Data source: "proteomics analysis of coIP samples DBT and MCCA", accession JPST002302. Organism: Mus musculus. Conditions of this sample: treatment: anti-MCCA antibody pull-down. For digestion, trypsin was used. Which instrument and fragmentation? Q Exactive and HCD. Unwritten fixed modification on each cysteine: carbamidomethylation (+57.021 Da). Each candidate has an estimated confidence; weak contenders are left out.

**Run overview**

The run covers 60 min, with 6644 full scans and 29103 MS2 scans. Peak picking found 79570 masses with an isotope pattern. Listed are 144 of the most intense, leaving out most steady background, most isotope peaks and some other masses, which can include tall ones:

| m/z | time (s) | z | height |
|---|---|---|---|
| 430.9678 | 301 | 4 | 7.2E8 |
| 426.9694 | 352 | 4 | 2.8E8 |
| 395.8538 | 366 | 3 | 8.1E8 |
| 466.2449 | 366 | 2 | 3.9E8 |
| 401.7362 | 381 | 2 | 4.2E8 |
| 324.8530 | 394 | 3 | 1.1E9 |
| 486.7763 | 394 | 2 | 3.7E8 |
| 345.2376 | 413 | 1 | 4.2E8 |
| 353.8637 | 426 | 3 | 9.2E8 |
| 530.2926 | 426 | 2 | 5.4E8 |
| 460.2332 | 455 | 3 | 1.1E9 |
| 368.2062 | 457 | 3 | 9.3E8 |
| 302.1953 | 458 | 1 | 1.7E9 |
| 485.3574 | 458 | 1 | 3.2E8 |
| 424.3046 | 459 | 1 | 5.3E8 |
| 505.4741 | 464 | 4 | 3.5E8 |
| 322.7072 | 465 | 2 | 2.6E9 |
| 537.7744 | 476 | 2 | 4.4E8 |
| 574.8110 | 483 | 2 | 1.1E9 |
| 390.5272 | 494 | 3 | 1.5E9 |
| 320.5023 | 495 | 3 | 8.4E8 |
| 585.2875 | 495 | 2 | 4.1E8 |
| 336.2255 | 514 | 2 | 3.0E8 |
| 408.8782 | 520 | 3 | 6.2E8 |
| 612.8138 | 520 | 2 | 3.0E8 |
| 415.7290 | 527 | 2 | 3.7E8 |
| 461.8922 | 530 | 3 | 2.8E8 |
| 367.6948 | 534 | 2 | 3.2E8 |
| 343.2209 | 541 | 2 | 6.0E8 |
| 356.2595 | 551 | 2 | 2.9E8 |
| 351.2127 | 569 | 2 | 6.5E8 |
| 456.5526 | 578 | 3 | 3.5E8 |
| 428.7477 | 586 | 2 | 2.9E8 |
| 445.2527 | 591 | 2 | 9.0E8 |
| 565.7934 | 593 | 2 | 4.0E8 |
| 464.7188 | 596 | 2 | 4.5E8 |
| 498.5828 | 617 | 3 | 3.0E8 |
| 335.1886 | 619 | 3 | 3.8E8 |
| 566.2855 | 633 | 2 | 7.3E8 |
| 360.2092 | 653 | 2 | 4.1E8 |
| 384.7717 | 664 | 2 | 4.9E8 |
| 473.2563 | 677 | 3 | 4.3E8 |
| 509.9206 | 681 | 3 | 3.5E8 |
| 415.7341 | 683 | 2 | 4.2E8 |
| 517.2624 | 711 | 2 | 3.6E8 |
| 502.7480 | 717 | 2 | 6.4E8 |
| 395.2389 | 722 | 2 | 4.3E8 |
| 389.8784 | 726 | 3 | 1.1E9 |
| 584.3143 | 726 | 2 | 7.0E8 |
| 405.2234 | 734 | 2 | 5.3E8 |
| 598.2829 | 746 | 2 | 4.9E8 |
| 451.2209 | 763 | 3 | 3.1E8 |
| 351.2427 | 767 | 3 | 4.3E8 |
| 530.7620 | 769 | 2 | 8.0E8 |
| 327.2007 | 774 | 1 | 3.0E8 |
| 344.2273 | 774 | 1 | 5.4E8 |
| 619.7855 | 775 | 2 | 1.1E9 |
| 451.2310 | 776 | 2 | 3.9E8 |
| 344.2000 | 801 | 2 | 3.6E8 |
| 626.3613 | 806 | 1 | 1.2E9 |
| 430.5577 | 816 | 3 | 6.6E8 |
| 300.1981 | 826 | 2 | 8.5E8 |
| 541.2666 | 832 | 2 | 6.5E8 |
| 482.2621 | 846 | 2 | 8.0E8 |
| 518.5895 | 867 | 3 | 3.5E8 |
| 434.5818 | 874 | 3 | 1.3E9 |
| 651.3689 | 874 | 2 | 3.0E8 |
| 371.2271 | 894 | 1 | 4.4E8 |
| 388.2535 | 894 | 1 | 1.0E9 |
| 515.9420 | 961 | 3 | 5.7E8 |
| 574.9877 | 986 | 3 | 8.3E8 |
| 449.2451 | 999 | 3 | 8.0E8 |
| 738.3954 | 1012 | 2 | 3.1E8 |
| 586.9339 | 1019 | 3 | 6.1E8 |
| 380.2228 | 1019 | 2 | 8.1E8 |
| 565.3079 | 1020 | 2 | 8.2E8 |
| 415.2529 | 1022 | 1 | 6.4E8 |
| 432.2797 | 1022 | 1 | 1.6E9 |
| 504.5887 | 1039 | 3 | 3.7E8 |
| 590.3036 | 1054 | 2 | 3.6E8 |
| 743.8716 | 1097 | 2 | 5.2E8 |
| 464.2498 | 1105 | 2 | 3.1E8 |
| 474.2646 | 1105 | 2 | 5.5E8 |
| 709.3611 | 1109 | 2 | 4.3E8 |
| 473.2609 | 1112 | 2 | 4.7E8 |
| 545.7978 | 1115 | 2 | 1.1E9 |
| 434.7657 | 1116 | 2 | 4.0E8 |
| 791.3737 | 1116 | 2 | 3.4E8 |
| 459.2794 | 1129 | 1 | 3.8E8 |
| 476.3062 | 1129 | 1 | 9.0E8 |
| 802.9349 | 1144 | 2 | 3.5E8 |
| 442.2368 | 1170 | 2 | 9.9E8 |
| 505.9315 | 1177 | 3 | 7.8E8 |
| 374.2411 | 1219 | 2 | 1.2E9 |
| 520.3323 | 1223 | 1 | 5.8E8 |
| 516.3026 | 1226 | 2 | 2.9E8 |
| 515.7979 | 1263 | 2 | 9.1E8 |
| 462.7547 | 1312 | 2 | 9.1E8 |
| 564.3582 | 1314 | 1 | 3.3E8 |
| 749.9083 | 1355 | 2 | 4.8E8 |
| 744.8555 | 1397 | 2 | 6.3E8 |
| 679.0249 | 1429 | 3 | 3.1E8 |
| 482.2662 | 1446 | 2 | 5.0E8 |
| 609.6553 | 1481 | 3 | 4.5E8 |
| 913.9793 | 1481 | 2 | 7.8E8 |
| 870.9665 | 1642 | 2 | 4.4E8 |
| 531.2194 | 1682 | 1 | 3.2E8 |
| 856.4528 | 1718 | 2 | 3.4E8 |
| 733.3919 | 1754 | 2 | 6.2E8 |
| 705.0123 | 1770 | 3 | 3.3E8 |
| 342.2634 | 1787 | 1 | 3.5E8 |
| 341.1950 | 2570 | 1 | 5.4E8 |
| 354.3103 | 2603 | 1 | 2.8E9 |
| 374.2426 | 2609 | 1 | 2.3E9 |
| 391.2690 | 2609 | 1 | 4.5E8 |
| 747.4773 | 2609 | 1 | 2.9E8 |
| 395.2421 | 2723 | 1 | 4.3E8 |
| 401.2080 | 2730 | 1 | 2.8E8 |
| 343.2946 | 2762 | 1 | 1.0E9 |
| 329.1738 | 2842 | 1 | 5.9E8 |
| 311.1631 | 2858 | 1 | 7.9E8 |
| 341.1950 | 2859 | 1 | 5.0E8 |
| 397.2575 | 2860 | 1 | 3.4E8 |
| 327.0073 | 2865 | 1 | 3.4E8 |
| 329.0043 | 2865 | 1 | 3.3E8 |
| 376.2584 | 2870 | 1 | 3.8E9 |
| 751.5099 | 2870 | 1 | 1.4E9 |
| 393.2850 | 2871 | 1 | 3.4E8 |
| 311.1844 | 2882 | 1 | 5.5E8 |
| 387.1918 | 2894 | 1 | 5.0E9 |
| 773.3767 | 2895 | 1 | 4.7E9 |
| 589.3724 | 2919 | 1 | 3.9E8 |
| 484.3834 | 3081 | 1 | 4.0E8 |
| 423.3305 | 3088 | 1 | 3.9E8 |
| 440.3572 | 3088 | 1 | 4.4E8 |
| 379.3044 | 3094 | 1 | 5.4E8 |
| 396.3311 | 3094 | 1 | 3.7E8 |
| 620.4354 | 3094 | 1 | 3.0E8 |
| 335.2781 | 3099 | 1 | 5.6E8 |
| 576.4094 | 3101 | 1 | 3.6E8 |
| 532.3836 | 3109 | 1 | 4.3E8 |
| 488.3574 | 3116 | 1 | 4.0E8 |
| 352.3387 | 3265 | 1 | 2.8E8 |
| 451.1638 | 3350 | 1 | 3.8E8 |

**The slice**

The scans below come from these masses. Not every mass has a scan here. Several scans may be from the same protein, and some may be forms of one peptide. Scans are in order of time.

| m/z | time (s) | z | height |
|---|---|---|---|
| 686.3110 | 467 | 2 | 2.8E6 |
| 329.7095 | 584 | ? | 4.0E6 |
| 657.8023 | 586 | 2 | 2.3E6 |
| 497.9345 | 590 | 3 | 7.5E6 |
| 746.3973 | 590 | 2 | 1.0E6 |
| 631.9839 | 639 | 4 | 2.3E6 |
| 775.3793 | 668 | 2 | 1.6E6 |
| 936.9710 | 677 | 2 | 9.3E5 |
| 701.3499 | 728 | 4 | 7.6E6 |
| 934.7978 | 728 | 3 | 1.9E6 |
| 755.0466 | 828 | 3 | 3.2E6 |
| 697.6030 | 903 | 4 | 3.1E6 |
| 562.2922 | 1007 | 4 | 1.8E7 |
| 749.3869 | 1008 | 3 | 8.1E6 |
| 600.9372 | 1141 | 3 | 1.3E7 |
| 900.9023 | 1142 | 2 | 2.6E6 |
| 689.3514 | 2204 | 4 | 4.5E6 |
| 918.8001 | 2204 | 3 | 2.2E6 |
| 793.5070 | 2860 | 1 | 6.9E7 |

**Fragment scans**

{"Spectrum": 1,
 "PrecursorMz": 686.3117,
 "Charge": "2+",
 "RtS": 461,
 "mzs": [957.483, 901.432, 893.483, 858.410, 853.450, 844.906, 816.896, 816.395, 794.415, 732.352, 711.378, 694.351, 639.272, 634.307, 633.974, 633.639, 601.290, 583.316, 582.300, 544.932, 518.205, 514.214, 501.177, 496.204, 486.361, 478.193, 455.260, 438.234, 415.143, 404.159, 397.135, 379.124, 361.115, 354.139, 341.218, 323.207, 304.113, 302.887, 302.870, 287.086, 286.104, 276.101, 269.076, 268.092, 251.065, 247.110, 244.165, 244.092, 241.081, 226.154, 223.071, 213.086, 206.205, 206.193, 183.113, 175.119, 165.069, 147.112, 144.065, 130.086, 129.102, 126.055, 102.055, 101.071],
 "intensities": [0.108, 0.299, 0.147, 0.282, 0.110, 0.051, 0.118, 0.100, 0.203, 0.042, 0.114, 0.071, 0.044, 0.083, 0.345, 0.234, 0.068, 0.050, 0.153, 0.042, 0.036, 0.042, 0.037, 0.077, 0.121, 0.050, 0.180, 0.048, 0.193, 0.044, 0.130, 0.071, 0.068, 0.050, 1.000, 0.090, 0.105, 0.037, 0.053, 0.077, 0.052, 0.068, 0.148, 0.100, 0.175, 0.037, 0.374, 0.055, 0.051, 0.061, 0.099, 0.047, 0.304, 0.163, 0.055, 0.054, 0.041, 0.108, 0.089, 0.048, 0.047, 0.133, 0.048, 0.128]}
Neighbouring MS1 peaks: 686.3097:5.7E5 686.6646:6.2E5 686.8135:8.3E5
Peptide candidates:
#1 [+42.0106]-EDQVM[+15.9949]QQNPPK (confidence 0.70)
Explained peaks: 101.07 -> immonium Q; 102.06 -> immonium E; 129.10 -> y1-H2O; 130.09 -> y1-NH3; 144.07 -> a1; 147.11 -> y1; 226.15 -> y2-H2O; 244.09 -> internal-DQ; 244.17 -> y2; 247.11 -> internal-VM[+15.9949]; 269.08 -> b2-H2O; 276.10 -> internal-M[+15.9949]Q; 287.09 -> b2; 323.21 -> y3-H2O; 341.22 -> y3; 397.14 -> b3-H2O; 404.16 -> internal-M[+15.9949]QQ; 415.14 -> b3; 438.23 -> y4-NH3; 455.26 -> y4; 496.20 -> b4-H2O; 514.21 -> b4; 518.21 -> internal-M[+15.9949]QQN; 583.32 -> y5; 694.35 -> y6-NH3; 711.38 -> y6; 794.42 -> y7-CH4SO; 858.41 -> y7; 893.48 -> y8-CH4SO; 957.48 -> y8

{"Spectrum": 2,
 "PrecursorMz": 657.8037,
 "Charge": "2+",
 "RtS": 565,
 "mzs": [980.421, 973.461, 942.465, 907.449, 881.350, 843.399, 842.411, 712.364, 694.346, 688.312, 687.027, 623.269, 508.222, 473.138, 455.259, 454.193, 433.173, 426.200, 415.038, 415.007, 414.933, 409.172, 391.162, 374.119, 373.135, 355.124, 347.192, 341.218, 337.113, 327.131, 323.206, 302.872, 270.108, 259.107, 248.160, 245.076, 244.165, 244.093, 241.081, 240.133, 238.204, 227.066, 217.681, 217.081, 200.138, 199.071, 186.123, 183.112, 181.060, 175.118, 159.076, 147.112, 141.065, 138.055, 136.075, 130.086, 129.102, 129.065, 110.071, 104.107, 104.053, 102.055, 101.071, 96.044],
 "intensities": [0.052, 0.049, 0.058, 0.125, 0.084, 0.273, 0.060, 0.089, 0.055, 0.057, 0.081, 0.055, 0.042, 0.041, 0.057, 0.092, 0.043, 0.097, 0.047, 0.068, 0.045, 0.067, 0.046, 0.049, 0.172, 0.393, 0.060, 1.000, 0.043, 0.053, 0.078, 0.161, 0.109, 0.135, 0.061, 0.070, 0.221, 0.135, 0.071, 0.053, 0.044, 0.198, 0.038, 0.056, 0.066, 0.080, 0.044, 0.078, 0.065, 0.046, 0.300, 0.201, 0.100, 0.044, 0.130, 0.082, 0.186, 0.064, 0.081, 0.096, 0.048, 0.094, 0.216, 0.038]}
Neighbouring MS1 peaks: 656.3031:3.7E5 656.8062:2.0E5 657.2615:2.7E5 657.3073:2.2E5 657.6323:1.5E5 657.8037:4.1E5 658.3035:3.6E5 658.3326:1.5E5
Peptide candidates:
#1 EDQVMQ[+0.9840]QNPPK (confidence 0.50)
#2 EDQVMQQ[+0.9840]NPPK (confidence 0.40)
#3 EDQVMQQN[+0.9840]PPK (confidence 0.05)
Explained peaks (top candidate): 101.07 -> immonium Q; 102.06 -> a1; 104.05 -> immonium M; 129.10 -> y1-H2O; 130.09 -> y1-NH3; 147.11 -> y1; 217.08 -> a2; 227.07 -> b2-H2O; 244.09 -> internal-DQ; 244.17 -> y2; 245.08 -> b2; 323.21 -> y3-H2O; 341.22 -> y3; 355.12 -> b3-H2O; 373.14 -> b3; 454.19 -> b4-H2O; 455.26 -> y4; 712.36 -> y6; 843.40 -> y7; 942.47 -> y8

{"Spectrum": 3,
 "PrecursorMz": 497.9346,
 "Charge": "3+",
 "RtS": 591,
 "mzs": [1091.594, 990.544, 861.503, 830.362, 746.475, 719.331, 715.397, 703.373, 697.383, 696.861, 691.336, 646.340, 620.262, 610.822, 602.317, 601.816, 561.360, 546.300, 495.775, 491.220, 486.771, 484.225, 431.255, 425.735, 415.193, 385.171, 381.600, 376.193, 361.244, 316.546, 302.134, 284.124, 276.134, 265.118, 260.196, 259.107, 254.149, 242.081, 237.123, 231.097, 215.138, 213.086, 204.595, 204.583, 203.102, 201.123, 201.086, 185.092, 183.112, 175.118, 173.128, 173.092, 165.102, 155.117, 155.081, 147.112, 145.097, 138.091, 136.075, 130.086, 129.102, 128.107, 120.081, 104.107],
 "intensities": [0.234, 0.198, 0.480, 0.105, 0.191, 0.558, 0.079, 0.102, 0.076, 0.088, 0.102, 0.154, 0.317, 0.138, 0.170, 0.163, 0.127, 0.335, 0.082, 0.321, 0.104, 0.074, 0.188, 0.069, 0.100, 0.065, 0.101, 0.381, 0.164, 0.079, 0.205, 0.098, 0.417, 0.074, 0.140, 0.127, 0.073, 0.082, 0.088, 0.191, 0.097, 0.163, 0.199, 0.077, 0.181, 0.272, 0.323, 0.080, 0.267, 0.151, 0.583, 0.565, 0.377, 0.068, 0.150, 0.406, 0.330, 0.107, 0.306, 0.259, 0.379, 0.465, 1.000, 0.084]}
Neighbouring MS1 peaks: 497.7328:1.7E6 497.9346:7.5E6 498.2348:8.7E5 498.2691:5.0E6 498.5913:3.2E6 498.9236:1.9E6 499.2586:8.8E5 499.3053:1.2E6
Peptide candidates:
#1 VTAETEN[+0.9840]GKTVTIK (confidence 0.99)
Explained peaks: 129.10 -> y1-H2O; 130.09 -> y1-NH3; 147.11 -> y1; 173.13 -> a2; 183.11 -> b2-H2O; 201.12 -> b2; 254.15 -> b3-H2O; 260.20 -> y2; 284.12 -> internal-TAE-H2O; 302.13 -> internal-TAE; 361.24 -> y3; 431.26 -> y8^2; 486.77 -> y9-H2O^2; 495.78 -> y9^2; 546.30 -> y10^2; 561.36 -> y5; 601.82 -> y11-H2O^2; 602.32 -> y11-H2O^2 isotope; 610.82 -> y11^2; 646.34 -> y12^2; 696.86 -> y13^2; 746.48 -> y7; 861.50 -> y8; 990.54 -> y9; 1091.59 -> y10

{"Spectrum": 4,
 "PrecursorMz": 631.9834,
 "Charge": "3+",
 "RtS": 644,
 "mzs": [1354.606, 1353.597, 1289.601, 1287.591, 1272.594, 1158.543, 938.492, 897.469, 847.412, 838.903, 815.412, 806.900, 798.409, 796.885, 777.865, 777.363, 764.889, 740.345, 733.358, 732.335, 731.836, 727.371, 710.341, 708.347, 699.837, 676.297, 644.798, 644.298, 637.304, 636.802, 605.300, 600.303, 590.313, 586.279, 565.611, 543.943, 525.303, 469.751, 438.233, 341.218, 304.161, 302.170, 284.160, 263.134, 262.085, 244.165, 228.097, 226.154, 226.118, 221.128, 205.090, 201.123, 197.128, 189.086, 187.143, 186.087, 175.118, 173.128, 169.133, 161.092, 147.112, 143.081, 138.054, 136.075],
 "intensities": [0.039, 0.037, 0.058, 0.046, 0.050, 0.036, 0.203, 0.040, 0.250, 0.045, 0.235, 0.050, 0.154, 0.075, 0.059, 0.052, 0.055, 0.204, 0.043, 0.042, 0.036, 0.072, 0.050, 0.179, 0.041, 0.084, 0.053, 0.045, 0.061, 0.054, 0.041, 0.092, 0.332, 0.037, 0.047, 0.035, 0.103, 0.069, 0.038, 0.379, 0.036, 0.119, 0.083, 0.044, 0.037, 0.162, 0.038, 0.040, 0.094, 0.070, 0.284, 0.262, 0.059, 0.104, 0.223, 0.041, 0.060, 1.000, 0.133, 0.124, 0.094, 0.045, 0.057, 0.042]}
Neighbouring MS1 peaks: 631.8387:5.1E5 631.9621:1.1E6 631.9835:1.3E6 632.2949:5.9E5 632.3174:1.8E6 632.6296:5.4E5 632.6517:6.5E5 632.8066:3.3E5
Peptide candidates: no confident match

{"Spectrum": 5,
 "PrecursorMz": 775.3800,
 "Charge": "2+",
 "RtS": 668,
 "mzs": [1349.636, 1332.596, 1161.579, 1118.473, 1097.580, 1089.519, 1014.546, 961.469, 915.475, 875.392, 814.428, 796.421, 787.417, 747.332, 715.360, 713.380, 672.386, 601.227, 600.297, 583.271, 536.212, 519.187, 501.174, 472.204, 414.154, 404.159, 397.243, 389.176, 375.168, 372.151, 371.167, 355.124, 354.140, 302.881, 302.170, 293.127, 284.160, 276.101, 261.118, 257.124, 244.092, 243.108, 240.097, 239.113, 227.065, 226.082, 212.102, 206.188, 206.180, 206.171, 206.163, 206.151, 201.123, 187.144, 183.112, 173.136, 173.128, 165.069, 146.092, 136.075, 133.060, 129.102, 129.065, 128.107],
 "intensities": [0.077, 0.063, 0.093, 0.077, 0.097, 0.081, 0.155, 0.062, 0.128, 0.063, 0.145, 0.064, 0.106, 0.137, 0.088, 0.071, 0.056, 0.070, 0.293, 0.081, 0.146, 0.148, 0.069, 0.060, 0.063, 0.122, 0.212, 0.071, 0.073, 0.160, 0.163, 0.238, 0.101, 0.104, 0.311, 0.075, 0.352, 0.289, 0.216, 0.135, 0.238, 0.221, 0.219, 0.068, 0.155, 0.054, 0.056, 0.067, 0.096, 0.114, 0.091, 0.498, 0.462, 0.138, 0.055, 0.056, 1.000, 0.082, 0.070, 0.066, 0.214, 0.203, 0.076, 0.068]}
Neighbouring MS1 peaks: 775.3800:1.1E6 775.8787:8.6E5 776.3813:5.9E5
Peptide candidates:
#1 TVTIKEDQVM[+15.9949]QQN (confidence 0.99)
Explained peaks: 133.06 -> y1; 173.13 -> a2; 183.11 -> b2-H2O; 201.12 -> b2; 243.11 -> y2-H2O; 244.09 -> y2-NH3; 257.12 -> internal-QQ; 261.12 -> y2; 276.10 -> internal-M[+15.9949]Q; 284.16 -> b3-H2O; 302.17 -> b3; 371.17 -> y3-H2O; 372.15 -> y3-NH3; 375.17 -> internal-QVM[+15.9949]; 389.18 -> y3; 397.24 -> b4-H2O; 404.16 -> internal-M[+15.9949]QQ; 472.20 -> internal-EDQV; 519.19 -> y4-NH3; 536.21 -> y4; 672.39 -> b6; 787.42 -> b7; 915.48 -> b8; 1014.55 -> b9; 1097.58 -> b10-CH4SO; 1118.47 -> y9-NH3; 1161.58 -> b10; 1332.60 -> y11-NH3; 1349.64 -> y11

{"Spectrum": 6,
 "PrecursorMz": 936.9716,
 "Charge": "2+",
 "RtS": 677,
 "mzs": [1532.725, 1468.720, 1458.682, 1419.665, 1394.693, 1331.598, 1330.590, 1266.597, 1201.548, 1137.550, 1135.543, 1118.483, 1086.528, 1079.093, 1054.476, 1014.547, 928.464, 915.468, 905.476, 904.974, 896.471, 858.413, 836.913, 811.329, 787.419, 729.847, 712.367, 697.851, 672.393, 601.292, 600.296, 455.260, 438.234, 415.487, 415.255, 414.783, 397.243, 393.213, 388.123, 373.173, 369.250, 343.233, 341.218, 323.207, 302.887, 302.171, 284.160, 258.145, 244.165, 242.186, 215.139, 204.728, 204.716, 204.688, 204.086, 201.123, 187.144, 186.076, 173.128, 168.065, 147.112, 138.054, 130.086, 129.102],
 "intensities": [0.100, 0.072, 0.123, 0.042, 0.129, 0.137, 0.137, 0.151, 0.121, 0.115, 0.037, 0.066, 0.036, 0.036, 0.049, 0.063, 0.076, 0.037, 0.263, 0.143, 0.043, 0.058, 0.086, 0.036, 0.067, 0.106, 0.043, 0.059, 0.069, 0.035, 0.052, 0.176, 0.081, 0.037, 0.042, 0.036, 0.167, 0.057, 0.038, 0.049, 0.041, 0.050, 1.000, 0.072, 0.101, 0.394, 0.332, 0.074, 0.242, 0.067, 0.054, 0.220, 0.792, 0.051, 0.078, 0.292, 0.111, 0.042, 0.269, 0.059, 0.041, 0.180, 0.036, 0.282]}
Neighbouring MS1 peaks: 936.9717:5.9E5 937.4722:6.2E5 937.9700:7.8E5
Compared with scan 5, the neutral mass is about 323.18 Da heavier. Shared peaks include scan 5's b2, b3, b6, b7, b8 and b9. Moved by the same mass: scan 5's y3 to 712.37 (y6 here).
Peptide candidates:
#1 TVTIKEDQVM[+15.9949]Q[+0.9840]QNPPK (confidence 0.55)
#2 TVTIKEDQVM[+15.9949]QQ[+0.9840]NPPK (confidence 0.45)
Explained peaks (top candidate): 129.10 -> y1-H2O; 130.09 -> y1-NH3; 147.11 -> y1; 173.13 -> a2; 187.14 -> internal-TI-CO; 201.12 -> b2; 215.14 -> internal-TI; 242.19 -> internal-IK; 244.17 -> y2; 258.15 -> internal-KE; 284.16 -> b3-H2O; 302.17 -> b3; 323.21 -> y3-H2O; 341.22 -> y3; 343.23 -> internal-TIK; 373.17 -> internal-KED; 397.24 -> b4-H2O; 415.26 -> b4; 438.23 -> y4-NH3; 455.26 -> y4; 672.39 -> b6; 697.85 -> y12-CH4SO^2; 712.37 -> y6; 729.85 -> y12^2; 787.42 -> b7; 836.91 -> y14^2; 904.97 -> precursor-CH4SO^2; 905.48 -> precursor-CH4SO^2 isotope; 915.47 -> b8; 928.46 -> precursor-NH3^2; 1014.55 -> b9; 1086.53 -> y9; 1137.55 -> y10-CH4SO; 1201.55 -> y10; 1266.60 -> y11-CH4SO; 1330.59 -> y11; 1331.60 -> y11 isotope; 1394.69 -> y12-CH4SO; 1458.68 -> y12; 1468.72 -> b13-CH4SO; 1532.73 -> b13

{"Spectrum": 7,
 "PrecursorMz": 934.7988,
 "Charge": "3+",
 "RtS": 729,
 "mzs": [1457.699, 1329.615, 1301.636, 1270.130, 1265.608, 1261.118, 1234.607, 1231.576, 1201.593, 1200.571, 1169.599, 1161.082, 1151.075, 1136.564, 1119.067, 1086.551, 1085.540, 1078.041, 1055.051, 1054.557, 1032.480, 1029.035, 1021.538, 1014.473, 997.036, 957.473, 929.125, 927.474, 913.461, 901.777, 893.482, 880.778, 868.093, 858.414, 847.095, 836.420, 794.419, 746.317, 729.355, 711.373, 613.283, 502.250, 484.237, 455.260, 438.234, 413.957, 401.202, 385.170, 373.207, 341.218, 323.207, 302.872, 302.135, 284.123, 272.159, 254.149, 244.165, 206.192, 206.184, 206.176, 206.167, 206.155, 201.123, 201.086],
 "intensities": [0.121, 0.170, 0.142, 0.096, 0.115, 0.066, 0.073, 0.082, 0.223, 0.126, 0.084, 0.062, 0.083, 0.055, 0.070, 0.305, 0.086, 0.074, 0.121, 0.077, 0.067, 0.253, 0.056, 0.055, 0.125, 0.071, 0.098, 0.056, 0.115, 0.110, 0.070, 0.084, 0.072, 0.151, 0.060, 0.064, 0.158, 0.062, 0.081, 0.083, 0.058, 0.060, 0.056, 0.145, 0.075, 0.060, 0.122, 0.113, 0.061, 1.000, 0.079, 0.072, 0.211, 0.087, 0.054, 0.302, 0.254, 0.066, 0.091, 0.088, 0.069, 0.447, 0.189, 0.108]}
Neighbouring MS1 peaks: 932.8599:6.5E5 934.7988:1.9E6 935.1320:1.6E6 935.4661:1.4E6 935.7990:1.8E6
Against scan 3, the neutral mass is about 1310.59 Da heavier. The peaks in common include that scan's b2. Moved by the same mass, divided by the ion's charge: that scan's y1 to 1457.70 (y12 here), y8^2 to 1086.55 (y19^2 here), y9^2 to 1151.08 (y20^2 here), y10^2 to 1201.59 (y21^2 here), y12^2 to 1301.64 (y23^2 here).
Peptide candidates:
#1 VTAETEN[+0.9840]GKTVTIKEDQVM[+15.9949]QQNPPK (confidence 0.99)
Explained peaks: 201.09 -> internal-AE; 201.12 -> b2; 244.17 -> y2; 254.15 -> b3-H2O; 272.16 -> b3; 284.12 -> internal-TAE-H2O; 302.14 -> internal-TAE; 323.21 -> y3-H2O; 341.22 -> y3; 373.21 -> a4; 401.20 -> b4; 438.23 -> y4-NH3; 455.26 -> y4; 484.24 -> b5-H2O; 502.25 -> b5; 613.28 -> b6-H2O; 711.37 -> y6; 729.36 -> y12^2; 746.32 -> b7; 794.42 -> y7-CH4SO; 836.42 -> y14^2; 858.41 -> y7; 868.09 -> y23^3; 893.48 -> y8-CH4SO; 901.78 -> y24^3; 913.46 -> precursor-CH4SO^3; 927.47 -> y16-H2O^2; 929.13 -> precursor-NH3^3; 957.47 -> y8; 997.04 -> y18-CH4SO^2; 1014.47 -> b10-H2O; 1021.54 -> y9-CH4SO; 1029.04 -> y18^2; 1032.48 -> b10; 1054.56 -> y19-CH4SO^2; 1055.05 -> y19-CH4SO^2 isotope; 1078.04 -> y19-NH3^2; 1085.54 -> y9; 1086.55 -> y19^2; 1119.07 -> y20-CH4SO^2; 1136.56 -> y10-CH4SO; 1151.08 -> y20^2; 1169.60 -> y21-CH4SO^2; 1200.57 -> y10; 1201.59 -> y21^2; 1231.58 -> b22^2; 1265.61 -> y11-CH4SO; 1301.64 -> y23^2; 1329.62 -> y11; 1457.70 -> y12

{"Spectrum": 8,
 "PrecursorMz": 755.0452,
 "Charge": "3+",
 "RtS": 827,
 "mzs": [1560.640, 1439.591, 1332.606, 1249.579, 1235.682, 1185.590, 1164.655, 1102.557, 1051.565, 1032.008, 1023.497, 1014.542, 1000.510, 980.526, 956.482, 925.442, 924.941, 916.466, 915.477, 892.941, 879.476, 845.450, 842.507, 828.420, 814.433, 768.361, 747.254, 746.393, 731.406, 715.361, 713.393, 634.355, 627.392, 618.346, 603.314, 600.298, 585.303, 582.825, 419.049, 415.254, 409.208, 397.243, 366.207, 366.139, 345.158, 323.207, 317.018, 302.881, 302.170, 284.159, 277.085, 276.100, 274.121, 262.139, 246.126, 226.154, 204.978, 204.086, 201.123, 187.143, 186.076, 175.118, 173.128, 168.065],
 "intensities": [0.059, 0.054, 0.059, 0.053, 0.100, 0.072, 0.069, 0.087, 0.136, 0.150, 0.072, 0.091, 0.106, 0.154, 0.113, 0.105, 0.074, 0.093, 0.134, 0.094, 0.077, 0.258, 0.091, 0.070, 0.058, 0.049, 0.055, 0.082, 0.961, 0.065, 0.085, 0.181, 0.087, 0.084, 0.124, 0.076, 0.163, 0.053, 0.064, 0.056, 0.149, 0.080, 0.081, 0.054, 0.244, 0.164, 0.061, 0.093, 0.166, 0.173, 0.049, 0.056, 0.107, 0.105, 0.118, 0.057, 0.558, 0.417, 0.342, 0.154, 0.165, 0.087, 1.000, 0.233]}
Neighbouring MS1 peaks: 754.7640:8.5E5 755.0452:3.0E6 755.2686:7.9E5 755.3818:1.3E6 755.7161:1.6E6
Against scan 5, the neutral mass is about 713.37 Da heavier. The peaks in common include scan 5's b2, b3, b8 and b9. Moved by the same mass: that scan's y3 to 1102.56 (y9 here), y4 to 1249.58 (y10 here).
Peptide candidates:
#1 TVTIKEDQVM[+15.9949]Q[+0.9840]QNPPKFDK (confidence 0.70)
#2 TVTIKEDQVM[+15.9949]QQ[+0.9840]NPPKFDK (confidence 0.25)
Explained peaks (top candidate): 173.13 -> a2; 201.12 -> b2; 226.15 -> internal-PK; 262.14 -> y2; 277.09 -> internal-M[+15.9949]Q[+0.9840]; 284.16 -> b3-H2O; 302.17 -> b3; 323.21 -> internal-PPK; 366.21 -> y6^2; 397.24 -> b4-H2O; 409.21 -> y3; 415.25 -> b4; 585.30 -> internal-PPKFD; 634.36 -> y5; 713.39 -> y6-H2O; 731.41 -> y6; 828.42 -> y7-NH3; 845.45 -> y7; 892.94 -> y15-CH4SO^2; 915.48 -> b8; 924.94 -> y15^2; 925.44 -> y15^2 isotope; 956.48 -> y8-NH3; 1014.54 -> b9; 1023.50 -> y17-NH3^2; 1032.01 -> y17^2; 1102.56 -> y9; 1185.59 -> y10-CH4SO; 1249.58 -> y10

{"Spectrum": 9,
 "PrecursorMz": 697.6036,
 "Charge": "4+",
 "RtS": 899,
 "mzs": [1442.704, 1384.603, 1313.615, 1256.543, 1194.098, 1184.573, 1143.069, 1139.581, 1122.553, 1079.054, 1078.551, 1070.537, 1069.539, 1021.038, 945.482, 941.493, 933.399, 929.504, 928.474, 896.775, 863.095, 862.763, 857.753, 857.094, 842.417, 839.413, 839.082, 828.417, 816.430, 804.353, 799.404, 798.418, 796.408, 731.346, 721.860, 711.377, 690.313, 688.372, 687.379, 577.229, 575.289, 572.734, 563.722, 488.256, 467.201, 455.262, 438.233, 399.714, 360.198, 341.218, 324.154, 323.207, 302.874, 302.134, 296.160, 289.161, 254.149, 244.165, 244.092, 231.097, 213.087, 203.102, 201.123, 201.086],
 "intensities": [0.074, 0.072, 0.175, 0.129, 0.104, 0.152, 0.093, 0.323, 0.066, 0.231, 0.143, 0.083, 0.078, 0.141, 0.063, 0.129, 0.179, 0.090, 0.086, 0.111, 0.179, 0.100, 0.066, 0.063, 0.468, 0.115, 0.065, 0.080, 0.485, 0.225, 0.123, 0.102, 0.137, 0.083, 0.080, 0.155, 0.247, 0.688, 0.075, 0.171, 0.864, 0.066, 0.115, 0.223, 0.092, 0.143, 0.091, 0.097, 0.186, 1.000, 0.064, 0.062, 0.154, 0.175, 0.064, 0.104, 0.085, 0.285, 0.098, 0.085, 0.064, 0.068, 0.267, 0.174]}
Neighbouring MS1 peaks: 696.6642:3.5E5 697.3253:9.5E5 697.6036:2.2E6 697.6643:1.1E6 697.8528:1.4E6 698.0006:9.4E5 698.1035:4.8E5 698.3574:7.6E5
Peptide candidates:
#1 VTAETEN[+0.9840]GKTVTIKEDQVMQQNPPK isolated at M+1 (confidence 0.90)
Explained peaks: 201.12 -> b2; 244.17 -> y2; 254.15 -> b3-H2O; 302.13 -> internal-TAE; 323.21 -> y3-H2O; 341.22 -> y3; 438.23 -> y4-NH3; 455.26 -> y4; 711.38 -> y6; 828.42 -> y14^2; 839.08 -> y22^3; 839.41 -> y22^3 isotope; 842.42 -> y7; 862.76 -> y23^3; 863.10 -> y23^3 isotope; 928.47 -> y16^2; 941.49 -> y8; 1021.04 -> y18^2; 1069.54 -> y9; 1070.54 -> y9 isotope; 1078.55 -> y19^2; 1079.05 -> y19^2 isotope; 1143.07 -> y20^2; 1184.57 -> y10; 1313.62 -> y11

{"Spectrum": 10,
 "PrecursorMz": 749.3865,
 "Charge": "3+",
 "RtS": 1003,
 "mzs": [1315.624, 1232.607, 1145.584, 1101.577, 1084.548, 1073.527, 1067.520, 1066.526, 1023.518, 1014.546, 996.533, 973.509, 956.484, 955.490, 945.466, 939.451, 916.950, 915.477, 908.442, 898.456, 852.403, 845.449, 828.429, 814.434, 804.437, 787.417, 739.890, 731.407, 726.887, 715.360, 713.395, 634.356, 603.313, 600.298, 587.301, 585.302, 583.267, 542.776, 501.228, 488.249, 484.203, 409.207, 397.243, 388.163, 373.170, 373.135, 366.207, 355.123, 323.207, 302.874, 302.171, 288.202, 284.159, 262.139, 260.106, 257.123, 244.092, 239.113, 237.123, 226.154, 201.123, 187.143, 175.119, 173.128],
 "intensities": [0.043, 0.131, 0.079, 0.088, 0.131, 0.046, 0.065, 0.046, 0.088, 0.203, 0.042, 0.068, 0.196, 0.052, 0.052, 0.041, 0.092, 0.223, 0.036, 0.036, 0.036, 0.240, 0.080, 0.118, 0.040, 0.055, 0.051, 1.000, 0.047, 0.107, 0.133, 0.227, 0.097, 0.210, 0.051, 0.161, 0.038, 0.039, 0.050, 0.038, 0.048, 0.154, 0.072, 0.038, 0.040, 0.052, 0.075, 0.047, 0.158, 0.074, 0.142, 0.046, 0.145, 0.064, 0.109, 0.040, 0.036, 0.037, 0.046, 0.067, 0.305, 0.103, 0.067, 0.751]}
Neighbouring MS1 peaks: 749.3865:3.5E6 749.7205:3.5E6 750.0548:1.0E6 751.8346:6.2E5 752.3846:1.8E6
Compared with scan 5, the neutral mass is about 696.39 Da heavier. Recurring here: that scan's b2, b3, b7, b8 and b9. Shifted by that mass: that scan's y4 to 1232.61 (y10 here).
Peptide candidates:
#1 TVTIKEDQVMQQNPPKFDK (confidence 0.99)
Explained peaks: 173.13 -> a2; 201.12 -> b2; 226.15 -> internal-PK; 244.09 -> internal-DQ; 257.12 -> internal-QQ; 260.11 -> internal-MQ; 262.14 -> y2; 284.16 -> b3-H2O; 302.17 -> b3; 323.21 -> internal-PPK; 355.12 -> internal-EDQ-H2O; 366.21 -> y6^2; 373.14 -> internal-EDQ; 373.17 -> internal-KED; 388.16 -> internal-MQQ; 397.24 -> b4-H2O; 409.21 -> y3; 488.25 -> internal-PKFD; 501.23 -> internal-KEDQ; 542.78 -> y9-NH3^2; 585.30 -> internal-PPKFD; 634.36 -> y5; 713.40 -> y6-H2O; 731.41 -> y6; 787.42 -> b7; 828.43 -> y7-NH3; 845.45 -> y7; 852.40 -> y14^2; 898.46 -> b8-NH3; 915.48 -> b8; 955.49 -> y8-H2O; 956.48 -> y8-NH3; 973.51 -> y8; 996.53 -> b9-H2O; 1014.55 -> b9; 1023.52 -> y17^2; 1084.55 -> y9-NH3; 1101.58 -> y9; 1145.58 -> b10; 1232.61 -> y10

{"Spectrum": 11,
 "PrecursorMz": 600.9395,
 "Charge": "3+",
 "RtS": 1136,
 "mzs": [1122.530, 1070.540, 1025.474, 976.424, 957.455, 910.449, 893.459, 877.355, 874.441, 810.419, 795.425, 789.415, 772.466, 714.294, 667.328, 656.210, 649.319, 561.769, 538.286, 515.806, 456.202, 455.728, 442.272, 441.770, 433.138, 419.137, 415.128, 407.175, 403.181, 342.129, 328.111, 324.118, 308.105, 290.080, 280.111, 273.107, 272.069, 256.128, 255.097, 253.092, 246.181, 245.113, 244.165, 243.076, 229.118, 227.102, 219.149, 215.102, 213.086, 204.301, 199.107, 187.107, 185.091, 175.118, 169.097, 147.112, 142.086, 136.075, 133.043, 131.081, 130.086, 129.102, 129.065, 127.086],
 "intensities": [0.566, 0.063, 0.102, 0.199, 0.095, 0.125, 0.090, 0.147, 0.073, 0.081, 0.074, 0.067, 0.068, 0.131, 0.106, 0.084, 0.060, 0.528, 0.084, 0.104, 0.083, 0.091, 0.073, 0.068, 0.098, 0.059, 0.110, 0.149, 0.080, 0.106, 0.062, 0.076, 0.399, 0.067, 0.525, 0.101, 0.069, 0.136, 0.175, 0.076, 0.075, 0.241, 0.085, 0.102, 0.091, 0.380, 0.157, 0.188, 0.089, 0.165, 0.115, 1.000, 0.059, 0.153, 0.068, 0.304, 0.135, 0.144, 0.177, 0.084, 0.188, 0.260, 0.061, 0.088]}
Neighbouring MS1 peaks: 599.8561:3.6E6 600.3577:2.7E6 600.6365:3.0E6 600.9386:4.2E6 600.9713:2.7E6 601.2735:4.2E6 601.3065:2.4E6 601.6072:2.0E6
Peptide candidates:
#1 [+42.0106]-TECFVPDDKEEYVK (confidence 0.85)
Explained peaks: 129.10 -> y1-H2O; 130.09 -> y1-NH3; 133.04 -> immonium C(cam); 136.08 -> immonium Y; 147.11 -> y1; 245.11 -> a2; 246.18 -> y2; 255.10 -> b2-H2O; 273.11 -> b2; 328.11 -> internal-PDD; 407.18 -> internal-CFV; 415.13 -> b3-H2O; 433.14 -> b3; 455.73 -> y7^2; 538.29 -> y4; 561.77 -> y9^2; 649.32 -> y5-H2O; 667.33 -> y5; 714.29 -> internal-PDDKEE; 795.43 -> y6; 910.45 -> y7; 1025.47 -> y8; 1122.53 -> y9

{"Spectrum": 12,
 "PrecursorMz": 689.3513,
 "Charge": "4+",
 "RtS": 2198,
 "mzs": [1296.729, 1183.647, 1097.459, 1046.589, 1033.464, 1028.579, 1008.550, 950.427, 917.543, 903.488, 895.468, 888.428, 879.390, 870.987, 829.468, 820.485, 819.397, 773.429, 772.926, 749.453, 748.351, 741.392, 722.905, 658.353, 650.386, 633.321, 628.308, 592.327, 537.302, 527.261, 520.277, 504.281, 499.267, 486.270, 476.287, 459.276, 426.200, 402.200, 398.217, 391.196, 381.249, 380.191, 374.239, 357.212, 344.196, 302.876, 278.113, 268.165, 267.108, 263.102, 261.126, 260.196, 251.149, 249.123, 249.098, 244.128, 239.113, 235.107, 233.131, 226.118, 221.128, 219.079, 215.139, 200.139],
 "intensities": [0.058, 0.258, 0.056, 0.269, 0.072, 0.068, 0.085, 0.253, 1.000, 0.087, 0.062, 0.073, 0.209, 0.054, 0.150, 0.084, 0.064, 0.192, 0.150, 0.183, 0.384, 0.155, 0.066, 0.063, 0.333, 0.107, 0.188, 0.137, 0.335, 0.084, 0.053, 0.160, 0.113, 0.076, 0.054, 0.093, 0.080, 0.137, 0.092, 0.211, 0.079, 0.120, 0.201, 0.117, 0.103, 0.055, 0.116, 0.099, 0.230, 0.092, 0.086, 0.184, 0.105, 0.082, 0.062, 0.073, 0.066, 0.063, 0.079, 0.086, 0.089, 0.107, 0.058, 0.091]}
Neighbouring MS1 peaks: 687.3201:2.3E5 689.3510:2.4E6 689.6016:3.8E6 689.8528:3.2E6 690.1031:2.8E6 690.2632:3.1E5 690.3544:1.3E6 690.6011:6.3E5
Peptide candidates:
#1 FDKIEDMAM[+15.9949]LTFLHEPAVLYNLK (confidence 0.99)
Explained peaks: 215.14 -> internal-LT; 219.08 -> internal-AM[+15.9949]; 221.13 -> internal-TF-CO; 233.13 -> internal-M[+15.9949]L-CO; 235.11 -> a2; 239.11 -> internal-HE-CO; 244.13 -> b4-NH3^2; 249.10 -> internal-HE-H2O; 249.12 -> internal-TF; 251.15 -> internal-LH; 260.20 -> y2; 261.13 -> internal-M[+15.9949]L; 263.10 -> b2; 267.11 -> internal-HE; 268.17 -> internal-PAV; 278.11 -> internal-YN; 357.21 -> y3-NH3; 374.24 -> y3; 380.19 -> internal-LHE; 381.25 -> internal-PAVL; 391.20 -> b3; 398.22 -> internal-FLH; 459.28 -> y8^2; 476.29 -> a4; 486.27 -> b4-H2O; 499.27 -> internal-TFLH; 504.28 -> b4; 520.28 -> y4-NH3; 527.26 -> internal-FLHE; 537.30 -> y4; 592.33 -> y10^2; 633.32 -> b5; 650.39 -> y5; 658.35 -> internal-PAVLYN; 748.35 -> b6; 749.45 -> y6; 772.93 -> y13^2; 773.43 -> y13^2 isotope; 820.49 -> y7; 829.47 -> y14^2; 879.39 -> b7; 917.54 -> y8; 950.43 -> b8; 1028.58 -> y9-H2O; 1033.46 -> b9-CH4SO; 1046.59 -> y9; 1097.46 -> b9; 1183.65 -> y10; 1296.73 -> y11

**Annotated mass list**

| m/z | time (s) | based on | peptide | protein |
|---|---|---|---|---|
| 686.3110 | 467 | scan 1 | [+42.0106]-EDQVM[+15.9949]QQNPPK (uncertain) | Myh6 (or a close relative), if the peptide is right |
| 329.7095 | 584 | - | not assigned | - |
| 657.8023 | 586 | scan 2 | EDQVMQ[+0.9840]QNPPK (site uncertain) | Myh6 (or a close relative) |
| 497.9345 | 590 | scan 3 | VTAETEN[+0.9840]GKTVTIK | Myh6 |
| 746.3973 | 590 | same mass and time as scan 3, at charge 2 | VTAETEN[+0.9840]GKTVTIK | Myh6 |
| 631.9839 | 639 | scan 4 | not assigned | - |
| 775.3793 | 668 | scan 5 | TVTIKEDQVM[+15.9949]QQN | Myh6 |
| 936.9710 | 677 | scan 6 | TVTIKEDQVM[+15.9949]Q[+0.9840]QNPPK (site uncertain) | Myh6 |
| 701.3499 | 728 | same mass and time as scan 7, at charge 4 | VTAETEN[+0.9840]GKTVTIKEDQVM[+15.9949]QQNPPK | Myh6 |
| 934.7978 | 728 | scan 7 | VTAETEN[+0.9840]GKTVTIKEDQVM[+15.9949]QQNPPK | Myh6 |
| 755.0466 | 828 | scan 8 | TVTIKEDQVM[+15.9949]Q[+0.9840]QNPPKFDK (site uncertain) | Myh6 |
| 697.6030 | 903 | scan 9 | VTAETEN[+0.9840]GKTVTIKEDQVMQQNPPK isolated at M+1 | Myh6 |
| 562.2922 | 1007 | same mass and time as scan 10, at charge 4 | TVTIKEDQVMQQNPPKFDK | Myh6 |
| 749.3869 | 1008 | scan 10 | TVTIKEDQVMQQNPPKFDK | Myh6 |
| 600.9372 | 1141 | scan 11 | [+42.0106]-TECFVPDDKEEYVK | Myh6 |
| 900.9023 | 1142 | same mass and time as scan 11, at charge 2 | [+42.0106]-TECFVPDDKEEYVK | Myh6 |
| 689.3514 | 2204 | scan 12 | FDKIEDMAM[+15.9949]LTFLHEPAVLYNLK | Myh6 (or a close relative) |
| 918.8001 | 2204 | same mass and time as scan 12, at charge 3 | FDKIEDMAM[+15.9949]LTFLHEPAVLYNLK | Myh6 (or a close relative) |
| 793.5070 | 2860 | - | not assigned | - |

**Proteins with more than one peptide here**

- Scans 2, 3, 5, 6, 7, 8, 9, 10, 11 and 12: 8 peptides of Myosin-6 (Myh6, Q02566). These scans cover residues 35-48 and 59-106 of its 1938 residues. 2 of the peptides could also come from a close relative. Scan 1 may belong here too.